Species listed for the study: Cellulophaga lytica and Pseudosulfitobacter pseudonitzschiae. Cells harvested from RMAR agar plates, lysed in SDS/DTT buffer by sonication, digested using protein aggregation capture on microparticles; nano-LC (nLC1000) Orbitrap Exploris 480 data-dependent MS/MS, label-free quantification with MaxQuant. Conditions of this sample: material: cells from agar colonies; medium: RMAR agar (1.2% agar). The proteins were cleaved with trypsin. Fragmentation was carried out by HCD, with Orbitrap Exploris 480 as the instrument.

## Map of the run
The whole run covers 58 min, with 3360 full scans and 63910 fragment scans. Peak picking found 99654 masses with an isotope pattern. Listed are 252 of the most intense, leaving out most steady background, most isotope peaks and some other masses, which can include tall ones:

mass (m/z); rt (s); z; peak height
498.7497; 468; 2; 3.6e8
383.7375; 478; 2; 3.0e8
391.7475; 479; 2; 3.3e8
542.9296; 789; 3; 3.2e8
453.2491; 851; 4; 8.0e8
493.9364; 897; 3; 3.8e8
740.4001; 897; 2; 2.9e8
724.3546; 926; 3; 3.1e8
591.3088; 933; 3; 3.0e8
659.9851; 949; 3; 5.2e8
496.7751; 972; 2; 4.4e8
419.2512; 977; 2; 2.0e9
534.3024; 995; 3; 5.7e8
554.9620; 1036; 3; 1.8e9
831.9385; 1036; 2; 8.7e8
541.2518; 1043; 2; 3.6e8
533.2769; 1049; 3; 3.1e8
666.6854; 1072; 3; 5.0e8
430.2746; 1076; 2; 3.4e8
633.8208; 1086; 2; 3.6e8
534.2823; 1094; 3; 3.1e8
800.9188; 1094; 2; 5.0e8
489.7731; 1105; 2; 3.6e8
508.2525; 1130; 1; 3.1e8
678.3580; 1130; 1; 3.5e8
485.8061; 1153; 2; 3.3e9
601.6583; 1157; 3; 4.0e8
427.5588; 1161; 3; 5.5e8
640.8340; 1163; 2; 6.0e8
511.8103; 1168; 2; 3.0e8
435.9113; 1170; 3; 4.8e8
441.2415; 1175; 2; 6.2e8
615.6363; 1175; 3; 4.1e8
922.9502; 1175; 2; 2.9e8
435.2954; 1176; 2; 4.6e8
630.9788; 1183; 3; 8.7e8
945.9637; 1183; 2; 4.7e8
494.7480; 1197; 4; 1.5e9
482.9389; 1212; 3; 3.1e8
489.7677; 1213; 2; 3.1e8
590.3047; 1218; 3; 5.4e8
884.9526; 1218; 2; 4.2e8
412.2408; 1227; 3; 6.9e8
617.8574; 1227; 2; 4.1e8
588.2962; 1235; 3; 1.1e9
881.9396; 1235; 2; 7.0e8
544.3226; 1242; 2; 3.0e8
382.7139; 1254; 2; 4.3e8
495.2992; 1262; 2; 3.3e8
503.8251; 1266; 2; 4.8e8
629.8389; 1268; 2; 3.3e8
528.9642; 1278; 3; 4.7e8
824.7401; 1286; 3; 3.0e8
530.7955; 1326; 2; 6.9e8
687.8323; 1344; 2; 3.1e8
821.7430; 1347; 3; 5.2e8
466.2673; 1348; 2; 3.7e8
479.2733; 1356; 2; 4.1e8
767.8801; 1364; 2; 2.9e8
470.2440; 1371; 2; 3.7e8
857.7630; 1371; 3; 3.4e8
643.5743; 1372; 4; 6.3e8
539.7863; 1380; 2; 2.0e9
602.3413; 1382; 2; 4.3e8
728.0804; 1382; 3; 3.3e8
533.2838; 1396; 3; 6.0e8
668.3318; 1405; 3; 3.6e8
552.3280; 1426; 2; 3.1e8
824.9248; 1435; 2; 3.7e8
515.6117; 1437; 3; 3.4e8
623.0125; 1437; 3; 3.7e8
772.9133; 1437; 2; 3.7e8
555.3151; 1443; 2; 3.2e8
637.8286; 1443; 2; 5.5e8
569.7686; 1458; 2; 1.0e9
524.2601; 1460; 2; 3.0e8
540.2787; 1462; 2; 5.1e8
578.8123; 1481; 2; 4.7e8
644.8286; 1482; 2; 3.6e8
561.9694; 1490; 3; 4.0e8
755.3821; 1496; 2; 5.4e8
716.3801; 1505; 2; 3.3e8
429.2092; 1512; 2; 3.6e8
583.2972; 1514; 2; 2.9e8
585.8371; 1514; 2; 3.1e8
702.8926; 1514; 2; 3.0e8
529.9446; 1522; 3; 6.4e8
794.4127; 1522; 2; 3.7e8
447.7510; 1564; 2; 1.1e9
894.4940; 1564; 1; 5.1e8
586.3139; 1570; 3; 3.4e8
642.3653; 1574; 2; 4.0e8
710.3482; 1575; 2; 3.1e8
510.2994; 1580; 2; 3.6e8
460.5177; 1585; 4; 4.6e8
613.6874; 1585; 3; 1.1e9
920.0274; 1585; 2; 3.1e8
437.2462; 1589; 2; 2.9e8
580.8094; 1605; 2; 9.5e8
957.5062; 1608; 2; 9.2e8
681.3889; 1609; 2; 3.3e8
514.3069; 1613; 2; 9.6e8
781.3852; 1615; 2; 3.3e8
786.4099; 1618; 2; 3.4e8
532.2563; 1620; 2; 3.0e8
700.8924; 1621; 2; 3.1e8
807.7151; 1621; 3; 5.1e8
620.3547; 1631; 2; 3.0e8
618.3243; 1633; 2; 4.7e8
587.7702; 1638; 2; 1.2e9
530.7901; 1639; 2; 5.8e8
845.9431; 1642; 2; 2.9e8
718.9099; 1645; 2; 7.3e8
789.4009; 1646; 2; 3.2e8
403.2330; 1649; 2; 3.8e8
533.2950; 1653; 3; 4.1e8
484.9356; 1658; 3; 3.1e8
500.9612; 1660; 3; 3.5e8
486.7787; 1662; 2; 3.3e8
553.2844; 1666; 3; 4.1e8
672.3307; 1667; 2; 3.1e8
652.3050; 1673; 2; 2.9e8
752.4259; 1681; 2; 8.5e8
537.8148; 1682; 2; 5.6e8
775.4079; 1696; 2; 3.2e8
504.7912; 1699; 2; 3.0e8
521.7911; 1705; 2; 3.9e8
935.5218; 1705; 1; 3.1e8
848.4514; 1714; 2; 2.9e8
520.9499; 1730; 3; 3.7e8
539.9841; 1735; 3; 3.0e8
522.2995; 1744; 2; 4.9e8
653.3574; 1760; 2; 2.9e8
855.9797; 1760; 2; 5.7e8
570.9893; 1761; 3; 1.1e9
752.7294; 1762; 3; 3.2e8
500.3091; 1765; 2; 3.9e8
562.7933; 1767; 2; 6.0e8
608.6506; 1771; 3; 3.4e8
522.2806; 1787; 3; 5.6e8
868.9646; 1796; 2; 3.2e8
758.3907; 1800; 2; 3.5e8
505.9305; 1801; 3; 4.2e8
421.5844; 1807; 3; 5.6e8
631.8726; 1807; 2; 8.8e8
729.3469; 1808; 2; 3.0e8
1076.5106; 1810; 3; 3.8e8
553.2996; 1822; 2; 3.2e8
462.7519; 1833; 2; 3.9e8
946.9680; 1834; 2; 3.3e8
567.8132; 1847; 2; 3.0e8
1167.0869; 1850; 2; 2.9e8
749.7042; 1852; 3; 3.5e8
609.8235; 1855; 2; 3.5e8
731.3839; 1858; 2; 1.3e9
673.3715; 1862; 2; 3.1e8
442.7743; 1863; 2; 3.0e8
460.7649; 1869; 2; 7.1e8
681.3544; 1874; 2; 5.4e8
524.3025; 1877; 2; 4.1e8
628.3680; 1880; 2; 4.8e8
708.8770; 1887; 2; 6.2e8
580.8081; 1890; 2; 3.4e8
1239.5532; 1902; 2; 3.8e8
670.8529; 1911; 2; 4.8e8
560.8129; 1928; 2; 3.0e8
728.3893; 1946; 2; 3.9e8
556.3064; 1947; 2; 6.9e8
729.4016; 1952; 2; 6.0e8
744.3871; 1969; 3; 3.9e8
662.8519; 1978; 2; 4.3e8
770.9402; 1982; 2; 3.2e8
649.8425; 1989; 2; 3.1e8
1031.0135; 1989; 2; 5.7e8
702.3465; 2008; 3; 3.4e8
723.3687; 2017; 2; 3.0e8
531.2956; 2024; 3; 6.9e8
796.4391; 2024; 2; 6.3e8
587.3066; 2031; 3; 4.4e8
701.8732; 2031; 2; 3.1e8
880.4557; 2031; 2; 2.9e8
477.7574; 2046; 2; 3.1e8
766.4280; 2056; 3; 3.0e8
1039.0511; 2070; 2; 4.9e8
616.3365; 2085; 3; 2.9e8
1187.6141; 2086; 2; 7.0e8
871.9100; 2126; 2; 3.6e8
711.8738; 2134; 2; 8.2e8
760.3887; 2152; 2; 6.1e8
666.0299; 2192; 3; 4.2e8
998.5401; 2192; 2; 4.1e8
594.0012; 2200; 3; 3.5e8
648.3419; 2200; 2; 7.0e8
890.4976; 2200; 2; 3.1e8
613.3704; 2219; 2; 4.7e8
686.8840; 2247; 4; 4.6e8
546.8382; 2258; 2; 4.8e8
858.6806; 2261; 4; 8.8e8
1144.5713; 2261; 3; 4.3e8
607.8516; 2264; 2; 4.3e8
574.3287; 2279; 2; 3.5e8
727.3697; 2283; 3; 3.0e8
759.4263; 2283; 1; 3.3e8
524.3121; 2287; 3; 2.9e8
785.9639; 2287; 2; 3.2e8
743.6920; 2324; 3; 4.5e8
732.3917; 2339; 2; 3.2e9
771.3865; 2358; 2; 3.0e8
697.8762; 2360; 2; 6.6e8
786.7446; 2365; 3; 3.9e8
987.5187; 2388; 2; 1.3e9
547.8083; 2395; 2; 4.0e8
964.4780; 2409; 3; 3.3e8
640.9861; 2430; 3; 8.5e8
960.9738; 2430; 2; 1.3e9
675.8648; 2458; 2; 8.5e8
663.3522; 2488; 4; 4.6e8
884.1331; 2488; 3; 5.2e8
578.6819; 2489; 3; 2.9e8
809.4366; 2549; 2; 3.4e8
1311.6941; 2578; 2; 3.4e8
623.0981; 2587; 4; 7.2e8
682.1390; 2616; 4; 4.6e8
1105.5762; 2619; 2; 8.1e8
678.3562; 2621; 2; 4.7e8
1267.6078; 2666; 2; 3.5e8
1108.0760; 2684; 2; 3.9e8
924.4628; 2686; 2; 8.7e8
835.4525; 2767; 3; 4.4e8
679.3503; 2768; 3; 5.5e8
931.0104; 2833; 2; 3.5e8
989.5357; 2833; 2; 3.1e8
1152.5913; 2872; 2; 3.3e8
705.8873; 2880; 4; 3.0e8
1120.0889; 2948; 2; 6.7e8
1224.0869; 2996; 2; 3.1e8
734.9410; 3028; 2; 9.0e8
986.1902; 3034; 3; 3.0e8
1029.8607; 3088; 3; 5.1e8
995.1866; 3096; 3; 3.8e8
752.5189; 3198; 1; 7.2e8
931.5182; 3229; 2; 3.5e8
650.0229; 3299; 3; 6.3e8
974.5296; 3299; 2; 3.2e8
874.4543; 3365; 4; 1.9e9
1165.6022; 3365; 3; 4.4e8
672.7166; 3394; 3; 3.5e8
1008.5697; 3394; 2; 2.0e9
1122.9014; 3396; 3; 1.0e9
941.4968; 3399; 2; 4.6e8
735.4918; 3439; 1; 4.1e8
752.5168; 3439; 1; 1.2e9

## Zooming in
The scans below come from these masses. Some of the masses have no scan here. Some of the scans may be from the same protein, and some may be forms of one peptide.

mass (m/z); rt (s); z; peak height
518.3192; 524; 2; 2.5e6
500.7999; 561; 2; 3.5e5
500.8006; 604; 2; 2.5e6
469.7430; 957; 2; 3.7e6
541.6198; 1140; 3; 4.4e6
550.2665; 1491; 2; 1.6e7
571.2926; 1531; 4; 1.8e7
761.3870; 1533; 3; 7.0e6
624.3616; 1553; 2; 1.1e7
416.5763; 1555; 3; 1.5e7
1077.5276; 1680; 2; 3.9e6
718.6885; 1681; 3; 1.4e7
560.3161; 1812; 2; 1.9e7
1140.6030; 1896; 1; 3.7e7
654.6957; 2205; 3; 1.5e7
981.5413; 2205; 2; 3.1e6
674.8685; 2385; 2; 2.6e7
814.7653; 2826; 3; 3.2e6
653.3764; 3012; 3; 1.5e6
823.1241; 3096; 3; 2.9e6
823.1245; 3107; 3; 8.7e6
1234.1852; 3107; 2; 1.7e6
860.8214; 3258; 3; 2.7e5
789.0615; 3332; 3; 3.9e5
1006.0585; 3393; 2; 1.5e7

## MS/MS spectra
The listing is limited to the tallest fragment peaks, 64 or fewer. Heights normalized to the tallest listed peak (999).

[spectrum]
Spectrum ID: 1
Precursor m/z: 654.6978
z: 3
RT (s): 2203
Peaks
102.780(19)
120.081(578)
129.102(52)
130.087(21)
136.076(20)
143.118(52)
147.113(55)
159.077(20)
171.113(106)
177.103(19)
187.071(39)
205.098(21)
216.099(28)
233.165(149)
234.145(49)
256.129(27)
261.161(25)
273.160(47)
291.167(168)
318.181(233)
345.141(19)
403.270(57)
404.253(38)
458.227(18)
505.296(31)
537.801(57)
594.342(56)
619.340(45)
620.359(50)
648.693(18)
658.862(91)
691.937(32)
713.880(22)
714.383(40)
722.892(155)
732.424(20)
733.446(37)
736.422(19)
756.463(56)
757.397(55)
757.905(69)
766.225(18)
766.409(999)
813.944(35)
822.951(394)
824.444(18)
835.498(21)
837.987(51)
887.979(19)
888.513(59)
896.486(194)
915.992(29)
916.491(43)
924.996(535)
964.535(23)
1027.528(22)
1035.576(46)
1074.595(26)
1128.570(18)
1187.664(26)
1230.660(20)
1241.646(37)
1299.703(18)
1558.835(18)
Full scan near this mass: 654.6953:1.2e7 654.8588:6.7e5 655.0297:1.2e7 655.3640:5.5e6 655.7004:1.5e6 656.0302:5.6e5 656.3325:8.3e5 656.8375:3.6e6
Explained peaks: 147.113 -> y1 +K, 234.145 -> y2 +S, 291.167 -> y3 +G, 404.253 -> y4 +I, 505.296 -> y5 +T, 619.340 -> y6 +N, 732.424 -> y7 +I, 1074.595 -> y10 +GRE, 537.801 -> y10^2, 594.342 -> y11^2 +I, 658.862 -> y12^2 +E, 722.892 -> y13^2 +Q, 766.409 -> y14^2 +S, 822.951 -> y15^2 +I, 896.486 -> y16^2 +F, 924.996 -> y17^2 +G, 171.113 -> b2 +LG, 318.181 -> b3 +F, 1230.660 -> b11, 1558.835 -> b14 +INT, 129.102 -> y1-H2O, 130.087 -> y1-NH3, 273.160 -> y3-H2O, 1299.703 -> y12-NH3, 713.880 -> y13-H2O^2, 714.383 -> y13-NH3^2, 813.944 -> y15-H2O^2, 887.979 -> y16-NH3^2, 915.992 -> y17-H2O^2, 916.491 -> y17-NH3^2, 143.118 -> a2, 648.693 -> prec-H2O^3, 177.103 -> internal-GF-CO, 205.098 -> internal-GF, 216.099 -> internal-SQ, 233.165 -> internal-FI-CO, 261.161 -> internal-FI, 345.141 -> internal-SQE, 458.227 -> internal-ISQE, 120.081 -> imm(F)
Best candidate: LGFISQEIGREINTIGSK (prob. 0.99)
Source protein: YicC-like domain-containing protein (Celly_1660, F0RAS8)

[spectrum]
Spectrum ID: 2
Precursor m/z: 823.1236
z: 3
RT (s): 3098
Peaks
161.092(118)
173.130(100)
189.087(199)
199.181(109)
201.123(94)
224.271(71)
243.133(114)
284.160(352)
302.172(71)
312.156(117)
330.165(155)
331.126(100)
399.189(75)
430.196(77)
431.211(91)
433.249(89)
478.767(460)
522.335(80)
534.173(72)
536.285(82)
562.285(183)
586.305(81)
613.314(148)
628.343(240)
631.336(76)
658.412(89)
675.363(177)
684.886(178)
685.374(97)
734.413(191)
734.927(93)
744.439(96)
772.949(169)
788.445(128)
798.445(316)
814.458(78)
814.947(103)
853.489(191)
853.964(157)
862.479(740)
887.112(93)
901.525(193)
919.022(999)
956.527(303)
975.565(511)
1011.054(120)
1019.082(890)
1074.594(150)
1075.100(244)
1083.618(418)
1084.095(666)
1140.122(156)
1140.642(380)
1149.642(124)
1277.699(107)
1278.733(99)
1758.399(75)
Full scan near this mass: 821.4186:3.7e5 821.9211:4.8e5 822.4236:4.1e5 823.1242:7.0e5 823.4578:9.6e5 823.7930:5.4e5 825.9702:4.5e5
Explained peaks: 744.439 -> y6, 956.527 -> y8 +PD, 478.767 -> y8^2, 536.285 -> y9^2 +D, 628.343 -> y11^2 +AI, 684.886 -> y12^2 +I, 734.413 -> y13^2 +V, 798.445 -> y14^2 +Q, 862.479 -> y15^2 +Q, 919.022 -> y16^2 +L, 975.565 -> y17^2 +L, 1019.082 -> y18^2 +S, 1083.618 -> y19^2 +E, 1140.122 -> y20^2 +L, 189.087 -> b2 +TS, 302.172 -> b3 +L, 431.211 -> b4 +E, 631.336 -> b6 +SL, 853.964 -> y15-NH3^2, 1074.594 -> y19-H2O^2, 1075.100 -> y19-NH3^2, 284.160 -> b3-H2O, 613.314 -> b6-H2O, 161.092 -> a2, 173.130 -> internal-SL-CO, 201.123 -> internal-SL, 243.133 -> internal-LE, 312.156 -> internal-SLE-H2O, 330.165 -> internal-SLE
Best candidate: TSLESLLQQVIAIDPDRQTALR (prob. 0.99)
Source protein: YicC-like domain-containing protein (Celly_1660, F0RAS8)

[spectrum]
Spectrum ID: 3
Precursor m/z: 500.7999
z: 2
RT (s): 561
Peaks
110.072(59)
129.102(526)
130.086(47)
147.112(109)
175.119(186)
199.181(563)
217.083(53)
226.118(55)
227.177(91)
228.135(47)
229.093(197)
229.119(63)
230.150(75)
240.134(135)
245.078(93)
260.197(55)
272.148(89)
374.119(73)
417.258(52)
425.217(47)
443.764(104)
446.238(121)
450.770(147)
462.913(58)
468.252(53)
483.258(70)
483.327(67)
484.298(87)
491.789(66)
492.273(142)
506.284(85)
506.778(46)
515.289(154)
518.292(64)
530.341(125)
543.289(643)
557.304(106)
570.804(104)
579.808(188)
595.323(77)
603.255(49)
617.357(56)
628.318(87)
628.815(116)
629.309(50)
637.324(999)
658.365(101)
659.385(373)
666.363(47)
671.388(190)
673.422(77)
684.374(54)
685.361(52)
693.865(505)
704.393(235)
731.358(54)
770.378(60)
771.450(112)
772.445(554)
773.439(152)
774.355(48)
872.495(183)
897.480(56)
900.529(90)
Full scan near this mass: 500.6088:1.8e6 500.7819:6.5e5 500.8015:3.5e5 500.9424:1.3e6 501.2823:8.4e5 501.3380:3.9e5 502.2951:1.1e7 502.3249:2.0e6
Explained peaks: 175.119 -> y1 +R, 658.365 -> y6, 771.450 -> y7 +I, 872.495 -> y8 +T, 230.150 -> b2 +KT, 491.789 -> prec-H2O^2
Best candidate: KTIANGLQR (prob. 0.90)
Source protein: YicC-like domain-containing protein (Celly_1660, F0RAS8)
Another precursor seems to contribute: LLDEEKTKPAAER, 3+, precursor 500.61. Ions: 227.177 -> b2, 446.238 -> y4, 543.289 -> y5, 671.388 -> y6, 900.529 -> y8

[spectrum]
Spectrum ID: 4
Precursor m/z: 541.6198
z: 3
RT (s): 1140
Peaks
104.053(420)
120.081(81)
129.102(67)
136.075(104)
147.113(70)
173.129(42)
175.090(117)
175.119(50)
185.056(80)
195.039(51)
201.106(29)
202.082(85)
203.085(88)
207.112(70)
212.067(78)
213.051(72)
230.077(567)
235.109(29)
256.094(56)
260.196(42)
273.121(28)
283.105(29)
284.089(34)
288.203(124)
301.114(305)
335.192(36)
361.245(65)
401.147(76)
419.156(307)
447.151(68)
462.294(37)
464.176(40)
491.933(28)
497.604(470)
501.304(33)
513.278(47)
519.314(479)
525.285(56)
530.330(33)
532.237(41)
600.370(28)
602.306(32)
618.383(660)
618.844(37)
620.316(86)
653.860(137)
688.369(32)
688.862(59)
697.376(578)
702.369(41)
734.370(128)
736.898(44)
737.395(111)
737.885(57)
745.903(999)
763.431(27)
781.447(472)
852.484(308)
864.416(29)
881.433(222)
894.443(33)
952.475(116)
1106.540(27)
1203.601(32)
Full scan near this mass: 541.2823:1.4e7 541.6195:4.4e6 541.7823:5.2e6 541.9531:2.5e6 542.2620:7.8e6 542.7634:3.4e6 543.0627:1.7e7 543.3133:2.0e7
Explained peaks: 175.119 -> y1 +R, 288.203 -> y2 +L, 530.330 -> y4 +LE, 653.860 -> y10^2, 697.376 -> y11^2 +S, 745.903 -> y12^2 +P, 497.604 -> y12^3, 688.369 -> y11-H2O^2, 688.862 -> y11-NH3^2, 736.898 -> y12-H2O^2, 737.395 -> y12-NH3^2, 201.106 -> a2, 104.053 -> imm(M), 136.075 -> imm(Y)
Best candidate: MPSAYREKELELR as its M+1 isotope (prob. 0.99)
Source protein: YicC-like domain-containing protein (Celly_1660, F0RAS8)

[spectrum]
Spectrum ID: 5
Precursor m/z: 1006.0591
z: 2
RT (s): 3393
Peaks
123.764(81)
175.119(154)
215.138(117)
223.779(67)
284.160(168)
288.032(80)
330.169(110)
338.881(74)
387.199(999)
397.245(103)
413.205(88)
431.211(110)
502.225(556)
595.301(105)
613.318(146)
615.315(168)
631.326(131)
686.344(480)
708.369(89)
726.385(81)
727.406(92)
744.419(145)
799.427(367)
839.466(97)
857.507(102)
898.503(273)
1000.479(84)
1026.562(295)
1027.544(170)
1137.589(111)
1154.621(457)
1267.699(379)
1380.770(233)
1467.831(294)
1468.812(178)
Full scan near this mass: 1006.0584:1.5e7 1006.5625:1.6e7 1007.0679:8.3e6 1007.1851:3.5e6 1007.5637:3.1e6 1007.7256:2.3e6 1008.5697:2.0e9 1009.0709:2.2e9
Explained peaks: 175.119 -> y1 +R, 387.199 -> y3 +PD, 502.225 -> y4 +D, 615.315 -> y5 +I, 686.344 -> y6 +A, 799.427 -> y7 +I, 898.503 -> y8 +V, 1026.562 -> y9 +Q, 1154.621 -> y10 +Q, 1267.699 -> y11 +L, 1380.770 -> y12 +L, 1467.831 -> y13 +S, 215.138 -> b2 +IT, 631.326 -> b6, 744.419 -> b7 +L, 857.507 -> b8 +L, 1137.589 -> y10-NH3, 284.160 -> b3-H2O, 397.245 -> b4-H2O, 613.318 -> b6-H2O, 330.169 -> internal-SLE
Best candidate: ITSLESLLQQVIAIDPDR (prob. 0.99)
Source protein: YicC-like domain-containing protein (Celly_1660, F0RAS8)

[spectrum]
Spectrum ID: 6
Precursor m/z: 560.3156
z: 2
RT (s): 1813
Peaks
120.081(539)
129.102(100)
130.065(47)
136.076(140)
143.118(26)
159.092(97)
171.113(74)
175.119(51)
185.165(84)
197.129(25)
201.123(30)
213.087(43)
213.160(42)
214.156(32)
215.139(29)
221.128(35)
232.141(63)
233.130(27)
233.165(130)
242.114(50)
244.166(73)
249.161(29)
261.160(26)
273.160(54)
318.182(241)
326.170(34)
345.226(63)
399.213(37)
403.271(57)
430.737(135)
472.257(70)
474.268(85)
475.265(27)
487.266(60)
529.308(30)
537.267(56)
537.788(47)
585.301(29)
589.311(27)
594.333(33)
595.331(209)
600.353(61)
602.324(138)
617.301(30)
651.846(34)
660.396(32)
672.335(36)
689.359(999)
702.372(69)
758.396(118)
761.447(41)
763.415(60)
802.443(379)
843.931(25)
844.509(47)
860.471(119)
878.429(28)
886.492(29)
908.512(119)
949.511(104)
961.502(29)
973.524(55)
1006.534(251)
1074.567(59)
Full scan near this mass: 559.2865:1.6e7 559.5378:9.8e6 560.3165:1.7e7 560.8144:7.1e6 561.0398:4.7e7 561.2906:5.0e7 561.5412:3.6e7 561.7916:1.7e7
Relative to scan 1, this peptide measures about 842.45 Da lighter. Recurring here: scan 1's b2 and b3. Shifted by that mass: that scan's y10 to 232.141 (y2 here).
Explained peaks: 175.119 -> y1 +R, 232.141 -> y2 +G, 345.226 -> y3 +I, 474.268 -> y4 +E, 602.324 -> y5 +Q, 689.359 -> y6 +S, 802.443 -> y7 +I, 949.511 -> y8 +F, 1006.534 -> y9 +G, 171.113 -> b2 +LG, 318.182 -> b3 +F, 585.301 -> y5-NH3, 672.335 -> y6-NH3, 143.118 -> a2, 201.123 -> internal-IS, 233.165 -> internal-FI-CO, 261.160 -> internal-FI, 120.081 -> imm(F)
Best candidate: LGFISQEIGR (prob. 0.99)
Source protein: YicC-like domain-containing protein (Celly_1660, F0RAS8)
Another precursor seems to contribute: QLTPDPWTDITSKYPVHSR, 4+, precursor 561.04. Ions: 399.213 -> y3, 595.331 -> y5, 758.396 -> y6, 886.492 -> y7, 973.524 -> y8, 1074.567 -> y9

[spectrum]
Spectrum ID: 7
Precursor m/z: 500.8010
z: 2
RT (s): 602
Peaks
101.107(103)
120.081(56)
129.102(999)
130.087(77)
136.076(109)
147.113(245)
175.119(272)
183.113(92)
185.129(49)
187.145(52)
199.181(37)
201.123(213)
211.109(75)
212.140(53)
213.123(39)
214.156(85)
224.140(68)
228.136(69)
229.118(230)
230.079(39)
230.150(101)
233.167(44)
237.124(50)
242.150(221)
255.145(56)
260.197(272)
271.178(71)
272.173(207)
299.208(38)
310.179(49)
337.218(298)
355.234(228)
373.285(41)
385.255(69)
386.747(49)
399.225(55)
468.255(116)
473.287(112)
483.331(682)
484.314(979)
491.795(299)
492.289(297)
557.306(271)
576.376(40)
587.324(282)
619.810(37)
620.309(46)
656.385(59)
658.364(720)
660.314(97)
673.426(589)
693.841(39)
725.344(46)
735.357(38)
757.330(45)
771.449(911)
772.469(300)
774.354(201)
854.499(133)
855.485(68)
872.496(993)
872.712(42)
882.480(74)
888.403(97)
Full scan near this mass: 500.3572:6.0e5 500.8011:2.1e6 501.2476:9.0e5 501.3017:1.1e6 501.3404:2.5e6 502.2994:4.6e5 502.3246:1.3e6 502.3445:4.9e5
The same precursor as scan 3. The peaks in common include scan 3's b2, y1, y6, y7 and y8.
Explained peaks: 175.119 -> y1 +R, 473.287 -> y4 +GLQ, 587.324 -> y5 +N, 658.364 -> y6 +A, 771.449 -> y7 +I, 872.496 -> y8 +T, 230.150 -> b2 +KT, 212.140 -> b2-H2O, 213.123 -> b2-NH3, 101.107 -> a1, 491.795 -> prec-H2O^2, 492.289 -> prec-NH3^2
Best candidate: KTIANGLQR (prob. 0.99)
Source protein: YicC-like domain-containing protein (Celly_1660, F0RAS8)

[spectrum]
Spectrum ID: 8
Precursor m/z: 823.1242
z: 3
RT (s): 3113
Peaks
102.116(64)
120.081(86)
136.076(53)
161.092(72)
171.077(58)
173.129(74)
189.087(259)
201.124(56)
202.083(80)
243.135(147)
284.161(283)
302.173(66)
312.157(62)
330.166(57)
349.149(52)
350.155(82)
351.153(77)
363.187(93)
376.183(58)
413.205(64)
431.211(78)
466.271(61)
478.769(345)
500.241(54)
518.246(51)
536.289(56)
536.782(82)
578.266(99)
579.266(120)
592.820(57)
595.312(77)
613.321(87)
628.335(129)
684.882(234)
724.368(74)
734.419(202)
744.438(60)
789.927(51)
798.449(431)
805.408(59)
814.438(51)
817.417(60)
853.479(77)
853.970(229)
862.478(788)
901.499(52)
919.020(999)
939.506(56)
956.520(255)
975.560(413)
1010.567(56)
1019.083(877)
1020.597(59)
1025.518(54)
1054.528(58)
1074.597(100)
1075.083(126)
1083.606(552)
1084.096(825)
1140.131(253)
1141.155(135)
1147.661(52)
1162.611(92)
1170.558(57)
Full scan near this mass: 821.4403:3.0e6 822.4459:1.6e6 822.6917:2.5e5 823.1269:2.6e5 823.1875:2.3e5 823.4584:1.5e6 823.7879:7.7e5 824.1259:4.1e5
The same precursor as scan 2 and at about the same time. Shared peaks include scan 2's y13^2, y14^2, y15^2, y16^2, y17^2, y18^2, y19^2 and y20^2.
Explained peaks: 744.438 -> y6, 956.520 -> y8 +PD, 478.769 -> y8^2, 536.289 -> y9^2 +D, 592.820 -> y10^2 +I, 628.335 -> y11^2 +A, 684.882 -> y12^2 +I, 734.419 -> y13^2 +V, 798.449 -> y14^2 +Q, 862.478 -> y15^2 +Q, 919.020 -> y16^2 +L, 975.560 -> y17^2 +L, 1019.083 -> y18^2 +S, 1083.606 -> y19^2 +E, 1140.131 -> y20^2 +L, 189.087 -> b2 +TS, 302.173 -> b3 +L, 431.211 -> b4 +E, 518.246 -> b5 +S, 939.506 -> y8-NH3, 1054.528 -> y9-NH3, 789.927 -> y14-NH3^2, 853.479 -> y15-H2O^2, 853.970 -> y15-NH3^2, 1010.567 -> y18-NH3^2, 1074.597 -> y19-H2O^2, 1075.083 -> y19-NH3^2, 171.077 -> b2-H2O, 284.161 -> b3-H2O, 413.205 -> b4-H2O, 500.241 -> b5-H2O, 613.321 -> b6-H2O, 161.092 -> a2, 173.129 -> internal-SL-CO, 201.124 -> internal-SL, 243.135 -> internal-LE, 312.157 -> internal-SLE-H2O, 330.166 -> internal-SLE
Best candidate: TSLESLLQQVIAIDPDRQTALR (prob. 0.99)
Source protein: YicC-like domain-containing protein (Celly_1660, F0RAS8)

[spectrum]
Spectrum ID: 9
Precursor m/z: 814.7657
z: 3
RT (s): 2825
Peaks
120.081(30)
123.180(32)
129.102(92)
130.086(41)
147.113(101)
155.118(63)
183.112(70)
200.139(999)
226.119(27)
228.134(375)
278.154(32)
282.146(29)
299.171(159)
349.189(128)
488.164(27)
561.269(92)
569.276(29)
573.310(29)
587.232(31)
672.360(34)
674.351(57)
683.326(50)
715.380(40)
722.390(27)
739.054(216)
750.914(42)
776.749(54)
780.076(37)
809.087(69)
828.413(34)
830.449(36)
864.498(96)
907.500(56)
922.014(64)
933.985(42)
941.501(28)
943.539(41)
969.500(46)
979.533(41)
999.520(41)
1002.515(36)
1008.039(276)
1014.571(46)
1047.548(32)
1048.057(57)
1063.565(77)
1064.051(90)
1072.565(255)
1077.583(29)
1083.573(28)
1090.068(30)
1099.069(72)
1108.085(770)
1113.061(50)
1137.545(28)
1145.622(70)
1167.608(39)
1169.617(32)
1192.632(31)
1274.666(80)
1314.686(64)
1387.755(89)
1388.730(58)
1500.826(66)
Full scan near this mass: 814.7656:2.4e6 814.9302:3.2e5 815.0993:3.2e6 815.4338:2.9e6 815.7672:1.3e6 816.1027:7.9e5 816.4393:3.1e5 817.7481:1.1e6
Explained peaks: 147.113 -> y1 +K, 278.154 -> y2 +M, 349.189 -> y3 +A, 561.269 -> y5 +PD, 674.351 -> y6 +L, 830.449 -> y7 +R, 943.539 -> y8 +L, 1014.571 -> y9 +A, 1145.622 -> y10 +M, 573.310 -> y10^2, 1274.666 -> y11 +E, 1387.755 -> y12 +L, 1500.826 -> y13 +L, 750.914 -> y13^2, 864.498 -> y15^2 +VK, 922.014 -> y16^2 +D, 979.533 -> y17^2 +D, 1008.039 -> y18^2 +G, 1072.565 -> y19^2 +E, 1108.085 -> y20^2 +A, 739.054 -> y20^3, 776.749 -> y21^3 +I, 228.134 -> b2 +NI, 299.171 -> b3 +A, 941.501 -> b17^2, 1047.548 -> b19^2 +PD, 129.102 -> y1-H2O, 130.086 -> y1-NH3, 999.520 -> y18-NH3^2, 1063.565 -> y19-H2O^2, 1064.051 -> y19-NH3^2, 1099.069 -> y20-H2O^2, 282.146 -> b3-NH3, 200.139 -> a2, 809.087 -> prec-NH3^3, 1048.057 -> b19^2+i
Best candidate: NIAEGDDVKLLEMALRLPDAMK (prob. 0.99)
Source protein: YicC-like domain-containing protein (Celly_1660, F0RAS8)

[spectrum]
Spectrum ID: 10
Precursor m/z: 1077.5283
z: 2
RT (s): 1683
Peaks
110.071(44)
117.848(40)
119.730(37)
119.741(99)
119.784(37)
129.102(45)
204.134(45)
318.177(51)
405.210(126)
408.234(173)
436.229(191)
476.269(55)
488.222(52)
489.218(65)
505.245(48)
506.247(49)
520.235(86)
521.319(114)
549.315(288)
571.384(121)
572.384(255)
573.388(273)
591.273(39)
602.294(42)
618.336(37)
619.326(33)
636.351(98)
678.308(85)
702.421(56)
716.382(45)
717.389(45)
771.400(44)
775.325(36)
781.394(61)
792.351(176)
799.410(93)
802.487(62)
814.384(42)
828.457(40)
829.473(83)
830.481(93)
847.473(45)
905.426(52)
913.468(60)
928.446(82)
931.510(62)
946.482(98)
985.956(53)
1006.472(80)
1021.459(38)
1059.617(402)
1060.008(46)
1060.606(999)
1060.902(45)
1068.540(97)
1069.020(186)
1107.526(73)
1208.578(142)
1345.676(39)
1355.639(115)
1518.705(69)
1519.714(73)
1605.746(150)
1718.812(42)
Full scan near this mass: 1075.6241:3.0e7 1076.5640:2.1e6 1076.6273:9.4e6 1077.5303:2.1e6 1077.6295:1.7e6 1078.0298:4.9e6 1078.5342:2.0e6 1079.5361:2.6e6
Explained peaks: 204.134 -> y2 +GK, 318.177 -> y3 +N, 405.210 -> y4 +S, 520.235 -> y5 +D, 591.273 -> y6 +A, 678.308 -> y7 +S, 792.351 -> y8 +N, 905.426 -> y9 +I, 1006.472 -> y10 +T, 1107.526 -> y11 +T, 1208.578 -> y12 +T, 1355.639 -> y13 +F, 1518.705 -> y14 +Y, 1605.746 -> y15 +S, 1718.812 -> y16 +L, 928.446 -> y17^2 +H, 436.229 -> b4, 549.315 -> b5 +L, 636.351 -> b6 +S, 799.410 -> b7 +Y, 946.482 -> b8 +F, 129.102 -> y1-H2O, 775.325 -> y8-NH3, 618.336 -> b6-H2O, 619.326 -> b6-NH3, 781.394 -> b7-H2O, 1345.676 -> b12-NH3, 408.234 -> a4, 521.319 -> a5, 1068.540 -> prec-H2O^2, 1069.020 -> prec-NH3^2, 110.071 -> imm(H), 1519.714 -> y14+i
Best candidate: LANHLSYFTTTINSADSNGK (prob. 0.99)
Source protein: YicC-like domain-containing protein (Celly_1660, F0RAS8)

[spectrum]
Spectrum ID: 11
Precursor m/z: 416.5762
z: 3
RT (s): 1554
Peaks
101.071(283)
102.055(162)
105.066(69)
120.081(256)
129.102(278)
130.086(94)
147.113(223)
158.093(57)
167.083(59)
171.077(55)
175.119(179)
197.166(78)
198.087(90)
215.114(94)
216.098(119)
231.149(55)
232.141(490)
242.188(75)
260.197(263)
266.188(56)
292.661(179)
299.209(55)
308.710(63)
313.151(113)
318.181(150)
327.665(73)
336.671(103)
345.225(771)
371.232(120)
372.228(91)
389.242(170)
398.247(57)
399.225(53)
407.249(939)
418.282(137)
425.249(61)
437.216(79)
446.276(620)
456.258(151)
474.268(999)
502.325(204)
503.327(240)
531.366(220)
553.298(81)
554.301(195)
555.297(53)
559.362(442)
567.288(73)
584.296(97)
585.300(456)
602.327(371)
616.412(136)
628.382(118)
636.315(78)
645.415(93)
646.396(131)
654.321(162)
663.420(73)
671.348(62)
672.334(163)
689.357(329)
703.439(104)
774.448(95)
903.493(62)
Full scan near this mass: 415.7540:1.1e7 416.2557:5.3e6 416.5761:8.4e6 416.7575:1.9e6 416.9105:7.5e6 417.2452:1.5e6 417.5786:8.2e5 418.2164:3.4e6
Relative to scan 6, the neutral mass is about 128.09 Da heavier. Recurring here: that scan's y1, y2, y3, y4, y5 and y6. Moved by the same mass: scan 6's b2 to 299.209 (b3 here), b3 to 446.276 (b4 here).
Explained peaks: 175.119 -> y1 +R, 232.141 -> y2 +G, 345.225 -> y3 +I, 474.268 -> y4 +E, 602.327 -> y5 +Q, 689.357 -> y6 +S, 242.188 -> b2 +KL, 299.209 -> b3 +G, 446.276 -> b4 +F, 559.362 -> b5 +I, 646.396 -> b6 +S, 774.448 -> b7 +Q, 903.493 -> b8 +E, 158.093 -> y1-NH3, 215.114 -> y2-NH3, 456.258 -> y4-H2O, 585.300 -> y5-NH3, 292.661 -> y5-H2O^2, 671.348 -> y6-H2O, 672.334 -> y6-NH3, 336.671 -> y6-NH3^2, 628.382 -> b6-H2O, 418.282 -> a4, 531.366 -> a5, 198.087 -> internal-SQ-H2O, 216.098 -> internal-SQ, 318.181 -> internal-LGF, 101.071 -> imm(Q), 102.055 -> imm(E), 120.081 -> imm(F)
Best candidate: KLGFISQEIGR (prob. 0.99)
Source protein: YicC-like domain-containing protein (Celly_1660, F0RAS8)

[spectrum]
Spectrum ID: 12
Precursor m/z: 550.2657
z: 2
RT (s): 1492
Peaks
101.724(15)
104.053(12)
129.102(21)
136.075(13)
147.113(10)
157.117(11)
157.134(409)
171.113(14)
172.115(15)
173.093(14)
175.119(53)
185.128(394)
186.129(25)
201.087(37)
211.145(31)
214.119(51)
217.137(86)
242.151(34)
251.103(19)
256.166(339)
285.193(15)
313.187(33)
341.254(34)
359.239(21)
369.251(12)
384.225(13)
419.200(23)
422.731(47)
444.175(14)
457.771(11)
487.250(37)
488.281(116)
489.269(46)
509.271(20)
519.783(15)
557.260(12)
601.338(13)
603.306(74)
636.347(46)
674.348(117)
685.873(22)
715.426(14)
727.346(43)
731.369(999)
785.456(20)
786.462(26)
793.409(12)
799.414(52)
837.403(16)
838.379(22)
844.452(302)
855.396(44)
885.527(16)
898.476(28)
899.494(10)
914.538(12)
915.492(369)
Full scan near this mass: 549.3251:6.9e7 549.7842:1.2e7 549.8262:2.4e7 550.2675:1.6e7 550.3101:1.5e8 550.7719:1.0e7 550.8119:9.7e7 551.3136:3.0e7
Explained peaks: 147.113 -> y1 +K, 509.271 -> y5, 727.346 -> y7 +SM, 855.396 -> y8 +Q, 129.102 -> y1-H2O, 837.403 -> y8-H2O, 838.379 -> y8-NH3, 419.200 -> y8-H2O^2, 217.137 -> a2, 104.053 -> imm(M)
Best candidate: MIQSMTGFGK (prob. 0.90)
Source protein: YicC-like domain-containing protein (Celly_1660, F0RAS8)

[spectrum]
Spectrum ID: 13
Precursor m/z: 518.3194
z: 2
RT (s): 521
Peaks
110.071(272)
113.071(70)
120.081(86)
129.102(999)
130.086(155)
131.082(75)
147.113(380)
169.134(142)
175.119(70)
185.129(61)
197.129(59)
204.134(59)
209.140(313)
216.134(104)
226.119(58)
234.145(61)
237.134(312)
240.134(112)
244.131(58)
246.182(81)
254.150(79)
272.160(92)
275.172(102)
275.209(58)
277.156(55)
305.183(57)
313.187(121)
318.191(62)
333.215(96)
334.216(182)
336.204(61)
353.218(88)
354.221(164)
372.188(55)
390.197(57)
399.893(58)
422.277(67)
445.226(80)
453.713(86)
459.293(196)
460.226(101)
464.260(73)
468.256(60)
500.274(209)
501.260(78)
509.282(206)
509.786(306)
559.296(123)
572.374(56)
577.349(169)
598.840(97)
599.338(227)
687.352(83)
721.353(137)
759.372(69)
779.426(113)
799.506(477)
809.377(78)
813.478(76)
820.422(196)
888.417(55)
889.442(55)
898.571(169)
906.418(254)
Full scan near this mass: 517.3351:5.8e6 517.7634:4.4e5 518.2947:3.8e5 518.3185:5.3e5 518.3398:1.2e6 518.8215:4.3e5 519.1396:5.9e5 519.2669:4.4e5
Explained peaks: 147.113 -> y1 +K, 275.209 -> y2 +K, 459.293 -> y4 +PS, 572.374 -> y5 +L, 799.506 -> y7 +VQ, 898.571 -> y8 +V, 237.134 -> b2 +HV, 336.204 -> b3 +V, 464.260 -> b4 +Q, 577.349 -> b5 +L, 129.102 -> y1-H2O, 130.086 -> y1-NH3, 318.191 -> b3-H2O, 209.140 -> a2, 313.187 -> internal-PSK, 110.071 -> imm(H)
Best candidate: HVVQLPSKK (prob. 0.99)
Source protein: YicC-like domain-containing protein (Celly_1660, F0RAS8)

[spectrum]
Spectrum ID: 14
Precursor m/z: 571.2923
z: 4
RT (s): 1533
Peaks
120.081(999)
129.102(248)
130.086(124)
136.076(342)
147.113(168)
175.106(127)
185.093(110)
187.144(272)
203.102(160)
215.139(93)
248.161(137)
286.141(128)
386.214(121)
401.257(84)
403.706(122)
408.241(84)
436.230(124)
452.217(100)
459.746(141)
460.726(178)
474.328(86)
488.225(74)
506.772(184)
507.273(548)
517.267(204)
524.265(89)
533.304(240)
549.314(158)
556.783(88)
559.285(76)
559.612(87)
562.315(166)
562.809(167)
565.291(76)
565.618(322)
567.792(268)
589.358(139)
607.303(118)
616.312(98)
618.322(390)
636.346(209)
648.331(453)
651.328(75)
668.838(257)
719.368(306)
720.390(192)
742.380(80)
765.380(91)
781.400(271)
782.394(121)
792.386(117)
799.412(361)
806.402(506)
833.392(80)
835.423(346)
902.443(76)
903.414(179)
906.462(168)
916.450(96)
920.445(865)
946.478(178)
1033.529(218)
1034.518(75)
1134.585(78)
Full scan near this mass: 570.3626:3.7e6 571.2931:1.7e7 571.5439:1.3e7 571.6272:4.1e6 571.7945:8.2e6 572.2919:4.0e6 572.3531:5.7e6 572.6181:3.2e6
Compared with scan 10, the neutral mass is about 128.10 Da heavier. The peaks in common include that scan's b4, b5, b6, b7 and b8. Shifted by that mass: that scan's y4 to 533.304 (y5 here), y5 to 648.331 (y6 here), y6 to 719.368 (y7 here), y7 to 806.402 (y8 here), y8 to 920.445 (y9 here).
Explained peaks: 147.113 -> y1 +K, 533.304 -> y5, 648.331 -> y6 +D, 719.368 -> y7 +A, 806.402 -> y8 +S, 403.706 -> y8^2, 920.445 -> y9 +N, 460.726 -> y9^2, 1033.529 -> y10 +I, 517.267 -> y10^2, 1134.585 -> y11 +T, 567.792 -> y11^2, 618.322 -> y12^2 +T, 668.838 -> y13^2 +T, 742.380 -> y14^2 +F, 616.312 -> y17^3 +LSY, 436.230 -> b4, 549.314 -> b5 +L, 636.346 -> b6 +S, 799.412 -> b7 +Y, 946.478 -> b8 +F, 524.265 -> b9^2 +T, 782.394 -> b14^2, 129.102 -> y1-H2O, 130.086 -> y1-NH3, 902.443 -> y9-H2O, 903.414 -> y9-NH3, 452.217 -> y9-NH3^2, 559.285 -> y11-NH3^2, 781.400 -> b7-H2O, 175.106 -> internal-TT-CO, 185.093 -> internal-TT-H2O, 187.144 -> internal-TI-CO, 203.102 -> internal-TT, 215.139 -> internal-TI, 120.081 -> imm(F), 136.076 -> imm(Y)
Best candidate: LANHLSYFTTTINSADSNGKK (prob. 0.99)
Source protein: YicC-like domain-containing protein (Celly_1660, F0RAS8)

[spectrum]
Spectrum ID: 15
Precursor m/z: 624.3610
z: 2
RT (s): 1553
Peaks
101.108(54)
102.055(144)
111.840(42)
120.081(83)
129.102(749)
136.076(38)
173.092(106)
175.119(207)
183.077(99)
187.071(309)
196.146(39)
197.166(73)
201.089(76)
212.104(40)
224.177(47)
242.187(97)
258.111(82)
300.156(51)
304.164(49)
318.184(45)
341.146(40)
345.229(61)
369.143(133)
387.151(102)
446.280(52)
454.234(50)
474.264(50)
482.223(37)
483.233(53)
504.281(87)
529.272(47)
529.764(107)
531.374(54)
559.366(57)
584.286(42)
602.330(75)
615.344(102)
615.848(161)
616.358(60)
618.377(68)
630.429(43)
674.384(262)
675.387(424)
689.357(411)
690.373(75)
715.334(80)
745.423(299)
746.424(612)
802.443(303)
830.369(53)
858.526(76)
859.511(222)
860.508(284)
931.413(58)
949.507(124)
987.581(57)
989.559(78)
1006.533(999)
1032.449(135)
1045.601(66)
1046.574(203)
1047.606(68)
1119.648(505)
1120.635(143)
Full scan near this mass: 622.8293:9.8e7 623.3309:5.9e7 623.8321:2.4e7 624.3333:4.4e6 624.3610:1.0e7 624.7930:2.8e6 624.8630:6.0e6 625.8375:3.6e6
The same neutral mass as scan 11, in a different charge state and at about the same time. Shared peaks include scan 11's b2, b4, b5, y1, y3, y4, y5 and y6.
Explained peaks: 175.119 -> y1 +R, 345.229 -> y3 +IG, 474.264 -> y4 +E, 602.330 -> y5 +Q, 689.357 -> y6 +S, 802.443 -> y7 +I, 949.507 -> y8 +F, 1006.533 -> y9 +G, 242.187 -> b2 +KL, 446.280 -> b4 +GF, 559.366 -> b5 +I, 224.177 -> b2-H2O, 101.108 -> a1, 615.344 -> prec-H2O^2, 615.848 -> prec-NH3^2, 300.156 -> internal-EIG, 102.055 -> imm(E), 120.081 -> imm(F)
Best candidate: KLGFISQEIGR (prob. 0.99)
Source protein: YicC-like domain-containing protein (Celly_1660, F0RAS8)
Another precursor seems to contribute: EAGEIAGLTVER, 2+, precursor 622.83. Ions: 201.089 -> b2, 258.111 -> b3, 304.164 -> y2, 387.151 -> b4, 504.281 -> y4, 674.384 -> y6, 745.423 -> y7

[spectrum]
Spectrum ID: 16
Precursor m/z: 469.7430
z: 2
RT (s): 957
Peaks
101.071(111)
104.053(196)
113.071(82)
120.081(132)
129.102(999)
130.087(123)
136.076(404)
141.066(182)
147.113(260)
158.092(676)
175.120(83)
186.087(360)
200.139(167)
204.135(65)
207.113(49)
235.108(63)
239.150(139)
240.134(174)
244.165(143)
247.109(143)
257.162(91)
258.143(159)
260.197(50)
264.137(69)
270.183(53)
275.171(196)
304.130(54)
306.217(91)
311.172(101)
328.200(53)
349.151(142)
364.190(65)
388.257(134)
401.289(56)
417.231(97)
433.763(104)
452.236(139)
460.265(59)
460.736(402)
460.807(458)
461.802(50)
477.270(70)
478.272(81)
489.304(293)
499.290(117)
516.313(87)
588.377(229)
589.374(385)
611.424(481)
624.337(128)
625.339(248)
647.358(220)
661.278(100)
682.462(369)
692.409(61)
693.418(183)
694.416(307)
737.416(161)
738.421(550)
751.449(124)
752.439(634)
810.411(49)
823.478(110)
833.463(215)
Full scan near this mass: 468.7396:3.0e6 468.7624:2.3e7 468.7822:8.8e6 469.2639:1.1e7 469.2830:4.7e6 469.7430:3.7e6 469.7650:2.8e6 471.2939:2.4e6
Explained peaks: 147.113 -> y1 +K, 260.197 -> y2 +L, 388.257 -> y3 +Q, 516.313 -> y4 +Q, 647.358 -> y5 +M, 810.411 -> y6 +Y, 129.102 -> y1-H2O, 130.087 -> y1-NH3, 499.290 -> y4-NH3, 661.278 -> b5-H2O, 101.071 -> a1, 264.137 -> a2, 460.736 -> prec-H2O^2, 104.053 -> imm(M), 136.076 -> imm(Y)
Best candidate: QYMQQLK (prob. 0.99)
Source protein: YicC-like domain-containing protein (Celly_1660, F0RAS8)
Another precursor seems to contribute: QKAPLIIR, 2+, precursor 469.81. Ions: 175.120 -> y1, 257.162 -> b2, 328.200 -> b3, 401.289 -> y3, 611.424 -> y5, 682.462 -> y6

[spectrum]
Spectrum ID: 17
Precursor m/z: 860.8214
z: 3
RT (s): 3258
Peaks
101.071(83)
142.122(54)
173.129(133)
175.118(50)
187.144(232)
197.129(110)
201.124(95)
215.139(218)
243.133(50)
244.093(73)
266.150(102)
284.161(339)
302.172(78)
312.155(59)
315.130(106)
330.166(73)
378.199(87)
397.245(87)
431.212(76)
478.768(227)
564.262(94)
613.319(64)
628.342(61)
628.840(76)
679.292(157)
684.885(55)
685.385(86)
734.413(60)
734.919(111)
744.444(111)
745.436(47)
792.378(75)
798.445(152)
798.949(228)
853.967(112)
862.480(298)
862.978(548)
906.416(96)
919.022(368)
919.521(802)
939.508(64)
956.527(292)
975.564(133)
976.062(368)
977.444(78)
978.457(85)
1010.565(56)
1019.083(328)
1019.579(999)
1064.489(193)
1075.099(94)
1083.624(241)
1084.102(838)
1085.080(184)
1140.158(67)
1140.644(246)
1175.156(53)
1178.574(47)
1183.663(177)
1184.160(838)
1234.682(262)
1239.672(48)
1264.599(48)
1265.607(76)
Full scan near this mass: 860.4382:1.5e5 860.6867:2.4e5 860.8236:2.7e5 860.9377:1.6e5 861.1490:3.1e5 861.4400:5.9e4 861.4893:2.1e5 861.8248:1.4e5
Relative to scan 8, this peptide measures about 113.09 Da heavier. Recurring here: that scan's y11^2, y12^2, y13^2, y14^2, y15^2, y16^2, y17^2 and y18^2. Moved by the same mass, divided by the ion's charge: that scan's b2 to 302.172 (b3 here), y19^2 to 1140.158 (y20^2 here).
Explained peaks: 175.118 -> y1 +R, 744.444 -> y6, 956.527 -> y8 +PD, 478.768 -> y8^2, 628.342 -> y11^2 +AID, 684.885 -> y12^2 +I, 734.413 -> y13^2 +V, 798.445 -> y14^2 +Q, 862.480 -> y15^2 +Q, 919.022 -> y16^2 +L, 975.564 -> y17^2 +L, 1019.083 -> y18^2 +S, 1140.158 -> y20^2 +LE, 1183.663 -> y21^2 +S, 215.139 -> b2 +IT, 302.172 -> b3 +S, 939.508 -> y8-NH3, 853.967 -> y15-NH3^2, 1010.565 -> y18-NH3^2, 1075.099 -> y19-NH3^2, 1175.156 -> y21-NH3^2, 197.129 -> b2-H2O, 284.161 -> b3-H2O, 397.245 -> b4-H2O, 613.319 -> b6-H2O, 187.144 -> a2, 312.155 -> internal-SLE-H2O, 330.166 -> internal-SLE, 431.212 -> internal-TSLE, 101.071 -> imm(Q), 628.840 -> y11^2+i, 685.385 -> y12^2+i, 798.949 -> y14^2+i, 862.978 -> y15^2+i, 919.521 -> y16^2+i
Best candidate: ITSLESLLQQVIAIDPDRQTALR (prob. 0.99)
Source protein: YicC-like domain-containing protein (Celly_1660, F0RAS8)

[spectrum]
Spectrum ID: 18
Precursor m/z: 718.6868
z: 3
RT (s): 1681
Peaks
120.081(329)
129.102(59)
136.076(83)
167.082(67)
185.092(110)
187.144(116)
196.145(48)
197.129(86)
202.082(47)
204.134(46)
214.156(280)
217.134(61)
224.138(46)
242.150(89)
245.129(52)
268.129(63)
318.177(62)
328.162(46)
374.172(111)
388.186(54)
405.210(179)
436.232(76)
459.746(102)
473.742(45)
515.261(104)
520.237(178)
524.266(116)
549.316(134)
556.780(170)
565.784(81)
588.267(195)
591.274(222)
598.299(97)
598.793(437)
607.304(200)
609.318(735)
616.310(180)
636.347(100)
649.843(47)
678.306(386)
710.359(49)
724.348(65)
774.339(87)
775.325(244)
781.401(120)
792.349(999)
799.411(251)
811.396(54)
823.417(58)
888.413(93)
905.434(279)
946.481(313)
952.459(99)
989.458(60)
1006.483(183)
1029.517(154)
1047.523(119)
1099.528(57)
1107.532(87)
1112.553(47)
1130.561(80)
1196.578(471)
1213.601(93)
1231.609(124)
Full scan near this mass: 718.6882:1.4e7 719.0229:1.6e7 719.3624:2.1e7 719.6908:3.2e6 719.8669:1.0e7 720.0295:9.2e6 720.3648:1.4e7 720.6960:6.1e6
The same neutral mass as scan 10, in a different charge state and at about the same time. Shared peaks include scan 10's y4, y5, y6, y7, y8, y9, y10 and y11.
Explained peaks: 204.134 -> y2 +GK, 318.177 -> y3 +N, 405.210 -> y4 +S, 520.237 -> y5 +D, 591.274 -> y6 +A, 678.306 -> y7 +S, 792.349 -> y8 +N, 905.434 -> y9 +I, 1006.483 -> y10 +T, 1107.532 -> y11 +T, 436.232 -> b4, 549.316 -> b5 +L, 636.347 -> b6 +S, 799.411 -> b7 +Y, 946.481 -> b8 +F, 473.742 -> b8^2, 1047.523 -> b9 +T, 524.266 -> b9^2, 129.102 -> y1-H2O, 388.186 -> y4-NH3, 774.339 -> y8-H2O, 775.325 -> y8-NH3, 888.413 -> y9-NH3, 989.458 -> y10-NH3, 781.401 -> b7-H2O, 1029.517 -> b9-H2O, 515.261 -> b9-H2O^2, 1130.561 -> b10-H2O, 565.784 -> b10-H2O^2, 1231.609 -> b11-H2O, 616.310 -> b11-H2O^2, 202.082 -> internal-NS, 120.081 -> imm(F), 136.076 -> imm(Y)
Best candidate: LANHLSYFTTTINSADSNGK (prob. 0.99)
Source protein: YicC-like domain-containing protein (Celly_1660, F0RAS8)
Another precursor seems to contribute: QIPFEVDPPMHK, 2+, precursor 719.37. Ions: 242.150 -> b2, 609.318 -> y5, 724.348 -> y6, 823.417 -> y7, 952.459 -> y8, 1099.528 -> y9, 1196.578 -> y10

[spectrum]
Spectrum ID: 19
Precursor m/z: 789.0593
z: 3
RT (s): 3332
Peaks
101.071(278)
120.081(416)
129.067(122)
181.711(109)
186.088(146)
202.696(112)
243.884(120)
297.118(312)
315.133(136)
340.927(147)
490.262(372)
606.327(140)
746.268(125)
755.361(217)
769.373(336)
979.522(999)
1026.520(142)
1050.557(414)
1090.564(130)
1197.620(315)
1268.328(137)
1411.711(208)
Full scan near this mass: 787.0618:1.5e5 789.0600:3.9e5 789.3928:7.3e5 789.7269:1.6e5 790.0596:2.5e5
Explained peaks: 606.327 -> y4, 769.373 -> y5 +Y, 979.522 -> y7 +PL, 490.262 -> y7^2, 1050.557 -> y8 +A, 1197.620 -> y9 +F, 1411.711 -> y11 +DV, 315.133 -> b3 +EGQ, 297.118 -> b3-H2O, 186.088 -> internal-GQ, 101.071 -> imm(Q), 120.081 -> imm(F)
Best candidate: EGQPNSVLEDVFAPLYFFHR (prob. 0.90)
Source protein: Peptidase M10A and M12B matrixin and adamalysin (Celly_2714, F0RAG8)

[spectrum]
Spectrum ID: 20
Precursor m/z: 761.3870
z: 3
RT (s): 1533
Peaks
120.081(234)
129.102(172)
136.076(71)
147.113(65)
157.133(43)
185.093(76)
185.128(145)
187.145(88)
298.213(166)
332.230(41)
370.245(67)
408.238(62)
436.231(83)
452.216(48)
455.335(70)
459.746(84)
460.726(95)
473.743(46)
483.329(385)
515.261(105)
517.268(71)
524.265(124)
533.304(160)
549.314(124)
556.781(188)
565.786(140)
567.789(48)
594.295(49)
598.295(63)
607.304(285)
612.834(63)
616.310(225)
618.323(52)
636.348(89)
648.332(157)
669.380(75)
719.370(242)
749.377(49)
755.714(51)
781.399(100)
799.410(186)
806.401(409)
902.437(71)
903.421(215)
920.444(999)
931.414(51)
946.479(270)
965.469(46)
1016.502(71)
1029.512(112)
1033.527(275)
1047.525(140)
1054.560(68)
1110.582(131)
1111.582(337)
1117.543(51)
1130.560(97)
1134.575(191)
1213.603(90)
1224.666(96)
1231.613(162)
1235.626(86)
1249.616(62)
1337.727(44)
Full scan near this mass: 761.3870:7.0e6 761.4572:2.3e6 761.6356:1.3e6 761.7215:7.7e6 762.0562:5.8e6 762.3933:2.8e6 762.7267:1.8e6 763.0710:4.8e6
The same neutral mass as scan 14, in a different charge state and at about the same time. Recurring here: that scan's y7, y8, y9, y9^2, y10, y10^2, y11 and y11^2.
Explained peaks: 147.113 -> y1 +K, 332.230 -> y3 +GK, 533.304 -> y5 +SN, 648.332 -> y6 +D, 719.370 -> y7 +A, 806.401 -> y8 +S, 920.444 -> y9 +N, 460.726 -> y9^2, 1033.527 -> y10 +I, 517.268 -> y10^2, 1134.575 -> y11 +T, 567.789 -> y11^2, 1235.626 -> y12 +T, 185.128 -> b2 +LA, 436.231 -> b4 +NH, 549.314 -> b5 +L, 636.348 -> b6 +S, 799.410 -> b7 +Y, 946.479 -> b8 +F, 473.743 -> b8^2, 1047.525 -> b9 +T, 524.265 -> b9^2, 1249.616 -> b11 +TT, 129.102 -> y1-H2O, 902.437 -> y9-H2O, 903.421 -> y9-NH3, 452.216 -> y9-NH3^2, 1016.502 -> y10-NH3, 1117.543 -> y11-NH3, 781.399 -> b7-H2O, 1029.512 -> b9-H2O, 515.261 -> b9-H2O^2, 1130.560 -> b10-H2O, 565.786 -> b10-H2O^2, 1231.613 -> b11-H2O, 616.310 -> b11-H2O^2, 157.133 -> a2, 408.238 -> a4, 755.714 -> prec-NH3^3, 120.081 -> imm(F), 136.076 -> imm(Y)
Best candidate: LANHLSYFTTTINSADSNGKK (prob. 0.99)
Source protein: YicC-like domain-containing protein (Celly_1660, F0RAS8)

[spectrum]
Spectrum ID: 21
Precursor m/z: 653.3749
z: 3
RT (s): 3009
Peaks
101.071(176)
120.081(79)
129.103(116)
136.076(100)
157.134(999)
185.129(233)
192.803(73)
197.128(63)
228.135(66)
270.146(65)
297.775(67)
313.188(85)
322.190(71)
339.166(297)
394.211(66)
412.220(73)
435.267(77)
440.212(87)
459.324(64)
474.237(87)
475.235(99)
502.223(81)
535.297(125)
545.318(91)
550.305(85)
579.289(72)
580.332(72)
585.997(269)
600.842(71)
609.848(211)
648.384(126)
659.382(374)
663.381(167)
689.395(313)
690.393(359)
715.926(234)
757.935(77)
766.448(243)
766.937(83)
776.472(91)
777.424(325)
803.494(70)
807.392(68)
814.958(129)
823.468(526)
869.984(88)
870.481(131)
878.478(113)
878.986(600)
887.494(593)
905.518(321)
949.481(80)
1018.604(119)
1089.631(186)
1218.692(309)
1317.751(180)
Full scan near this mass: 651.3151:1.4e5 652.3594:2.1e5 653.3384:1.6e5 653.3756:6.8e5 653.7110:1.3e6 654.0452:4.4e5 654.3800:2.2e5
Explained peaks: 322.190 -> y2 +FR, 535.297 -> y4 +NV, 648.384 -> y5 +I, 777.424 -> y6 +E, 905.518 -> y7 +K, 1018.604 -> y8 +L, 1089.631 -> y9 +A, 545.318 -> y9^2, 1218.692 -> y10 +E, 609.848 -> y10^2, 1317.751 -> y11 +V, 659.382 -> y11^2, 715.926 -> y12^2 +L, 766.448 -> y13^2 +T, 823.468 -> y14^2 +N, 887.494 -> y15^2 +Q, 185.129 -> b2 +AI, 313.188 -> b3 +Q, 600.842 -> y10-H2O^2, 757.935 -> y13-NH3^2, 814.958 -> y14-NH3^2, 878.478 -> y15-H2O^2, 878.986 -> y15-NH3^2, 157.134 -> a2, 228.135 -> internal-IN, 101.071 -> imm(Q), 120.081 -> imm(F)
Best candidate: AIQNTLVEALKEINVFR (prob. 0.99)
Source protein: YicC-like domain-containing protein (Celly_1660, F0RAS8)

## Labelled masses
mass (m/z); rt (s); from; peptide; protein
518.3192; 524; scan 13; HVVQLPSKK; YicC-like domain-containing protein (F0RAS8)
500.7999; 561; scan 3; KTIANGLQR; YicC-like domain-containing protein (F0RAS8)
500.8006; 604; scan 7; KTIANGLQR; YicC-like domain-containing protein (F0RAS8)
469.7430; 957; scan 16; QYMQQLK; YicC-like domain-containing protein (F0RAS8)
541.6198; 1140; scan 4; MPSAYREKELELR as its M+1 isotope; YicC-like domain-containing protein (F0RAS8)
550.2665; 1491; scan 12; MIQSMTGFGK; YicC-like domain-containing protein (F0RAS8)
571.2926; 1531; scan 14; LANHLSYFTTTINSADSNGKK; YicC-like domain-containing protein (F0RAS8)
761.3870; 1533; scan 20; LANHLSYFTTTINSADSNGKK; YicC-like domain-containing protein (F0RAS8)
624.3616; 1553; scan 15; KLGFISQEIGR; YicC-like domain-containing protein (F0RAS8)
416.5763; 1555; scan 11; KLGFISQEIGR; YicC-like domain-containing protein (F0RAS8)
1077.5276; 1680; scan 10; LANHLSYFTTTINSADSNGK; YicC-like domain-containing protein (F0RAS8)
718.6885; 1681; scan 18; LANHLSYFTTTINSADSNGK; YicC-like domain-containing protein (F0RAS8)
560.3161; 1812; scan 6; LGFISQEIGR; YicC-like domain-containing protein (F0RAS8)
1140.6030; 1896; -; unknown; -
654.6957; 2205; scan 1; LGFISQEIGREINTIGSK; YicC-like domain-containing protein (F0RAS8)
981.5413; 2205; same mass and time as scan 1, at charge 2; LGFISQEIGREINTIGSK; YicC-like domain-containing protein (F0RAS8)
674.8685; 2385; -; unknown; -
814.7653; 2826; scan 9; NIAEGDDVKLLEMALRLPDAMK; YicC-like domain-containing protein (F0RAS8)
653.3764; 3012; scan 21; AIQNTLVEALKEINVFR; YicC-like domain-containing protein (F0RAS8)
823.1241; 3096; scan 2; TSLESLLQQVIAIDPDRQTALR; YicC-like domain-containing protein (F0RAS8)
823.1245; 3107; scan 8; TSLESLLQQVIAIDPDRQTALR; YicC-like domain-containing protein (F0RAS8)
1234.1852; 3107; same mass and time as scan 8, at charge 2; TSLESLLQQVIAIDPDRQTALR; YicC-like domain-containing protein (F0RAS8)
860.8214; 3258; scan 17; ITSLESLLQQVIAIDPDRQTALR; YicC-like domain-containing protein (F0RAS8)
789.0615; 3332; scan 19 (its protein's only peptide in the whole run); EGQPNSVLEDVFAPLYFFHR; Peptidase M10A and M12B matrixin and adamalysin (F0RAG8) (rests on one peptide)
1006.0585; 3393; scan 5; ITSLESLLQQVIAIDPDR; YicC-like domain-containing protein (F0RAS8)

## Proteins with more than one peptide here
- Scans 1, 2, 3, 4, 5, 6, 7, 8, 9, 10, 11, 12, 13, 14, 15, 16, 17, 18, 20 and 21: 15 peptides of YicC-like domain-containing protein (Celly_1660, F0RAS8). These scans cover residues 1-19, 38-59, 86-114, 127-143, 158-180 and 219-257 of its 285 residues.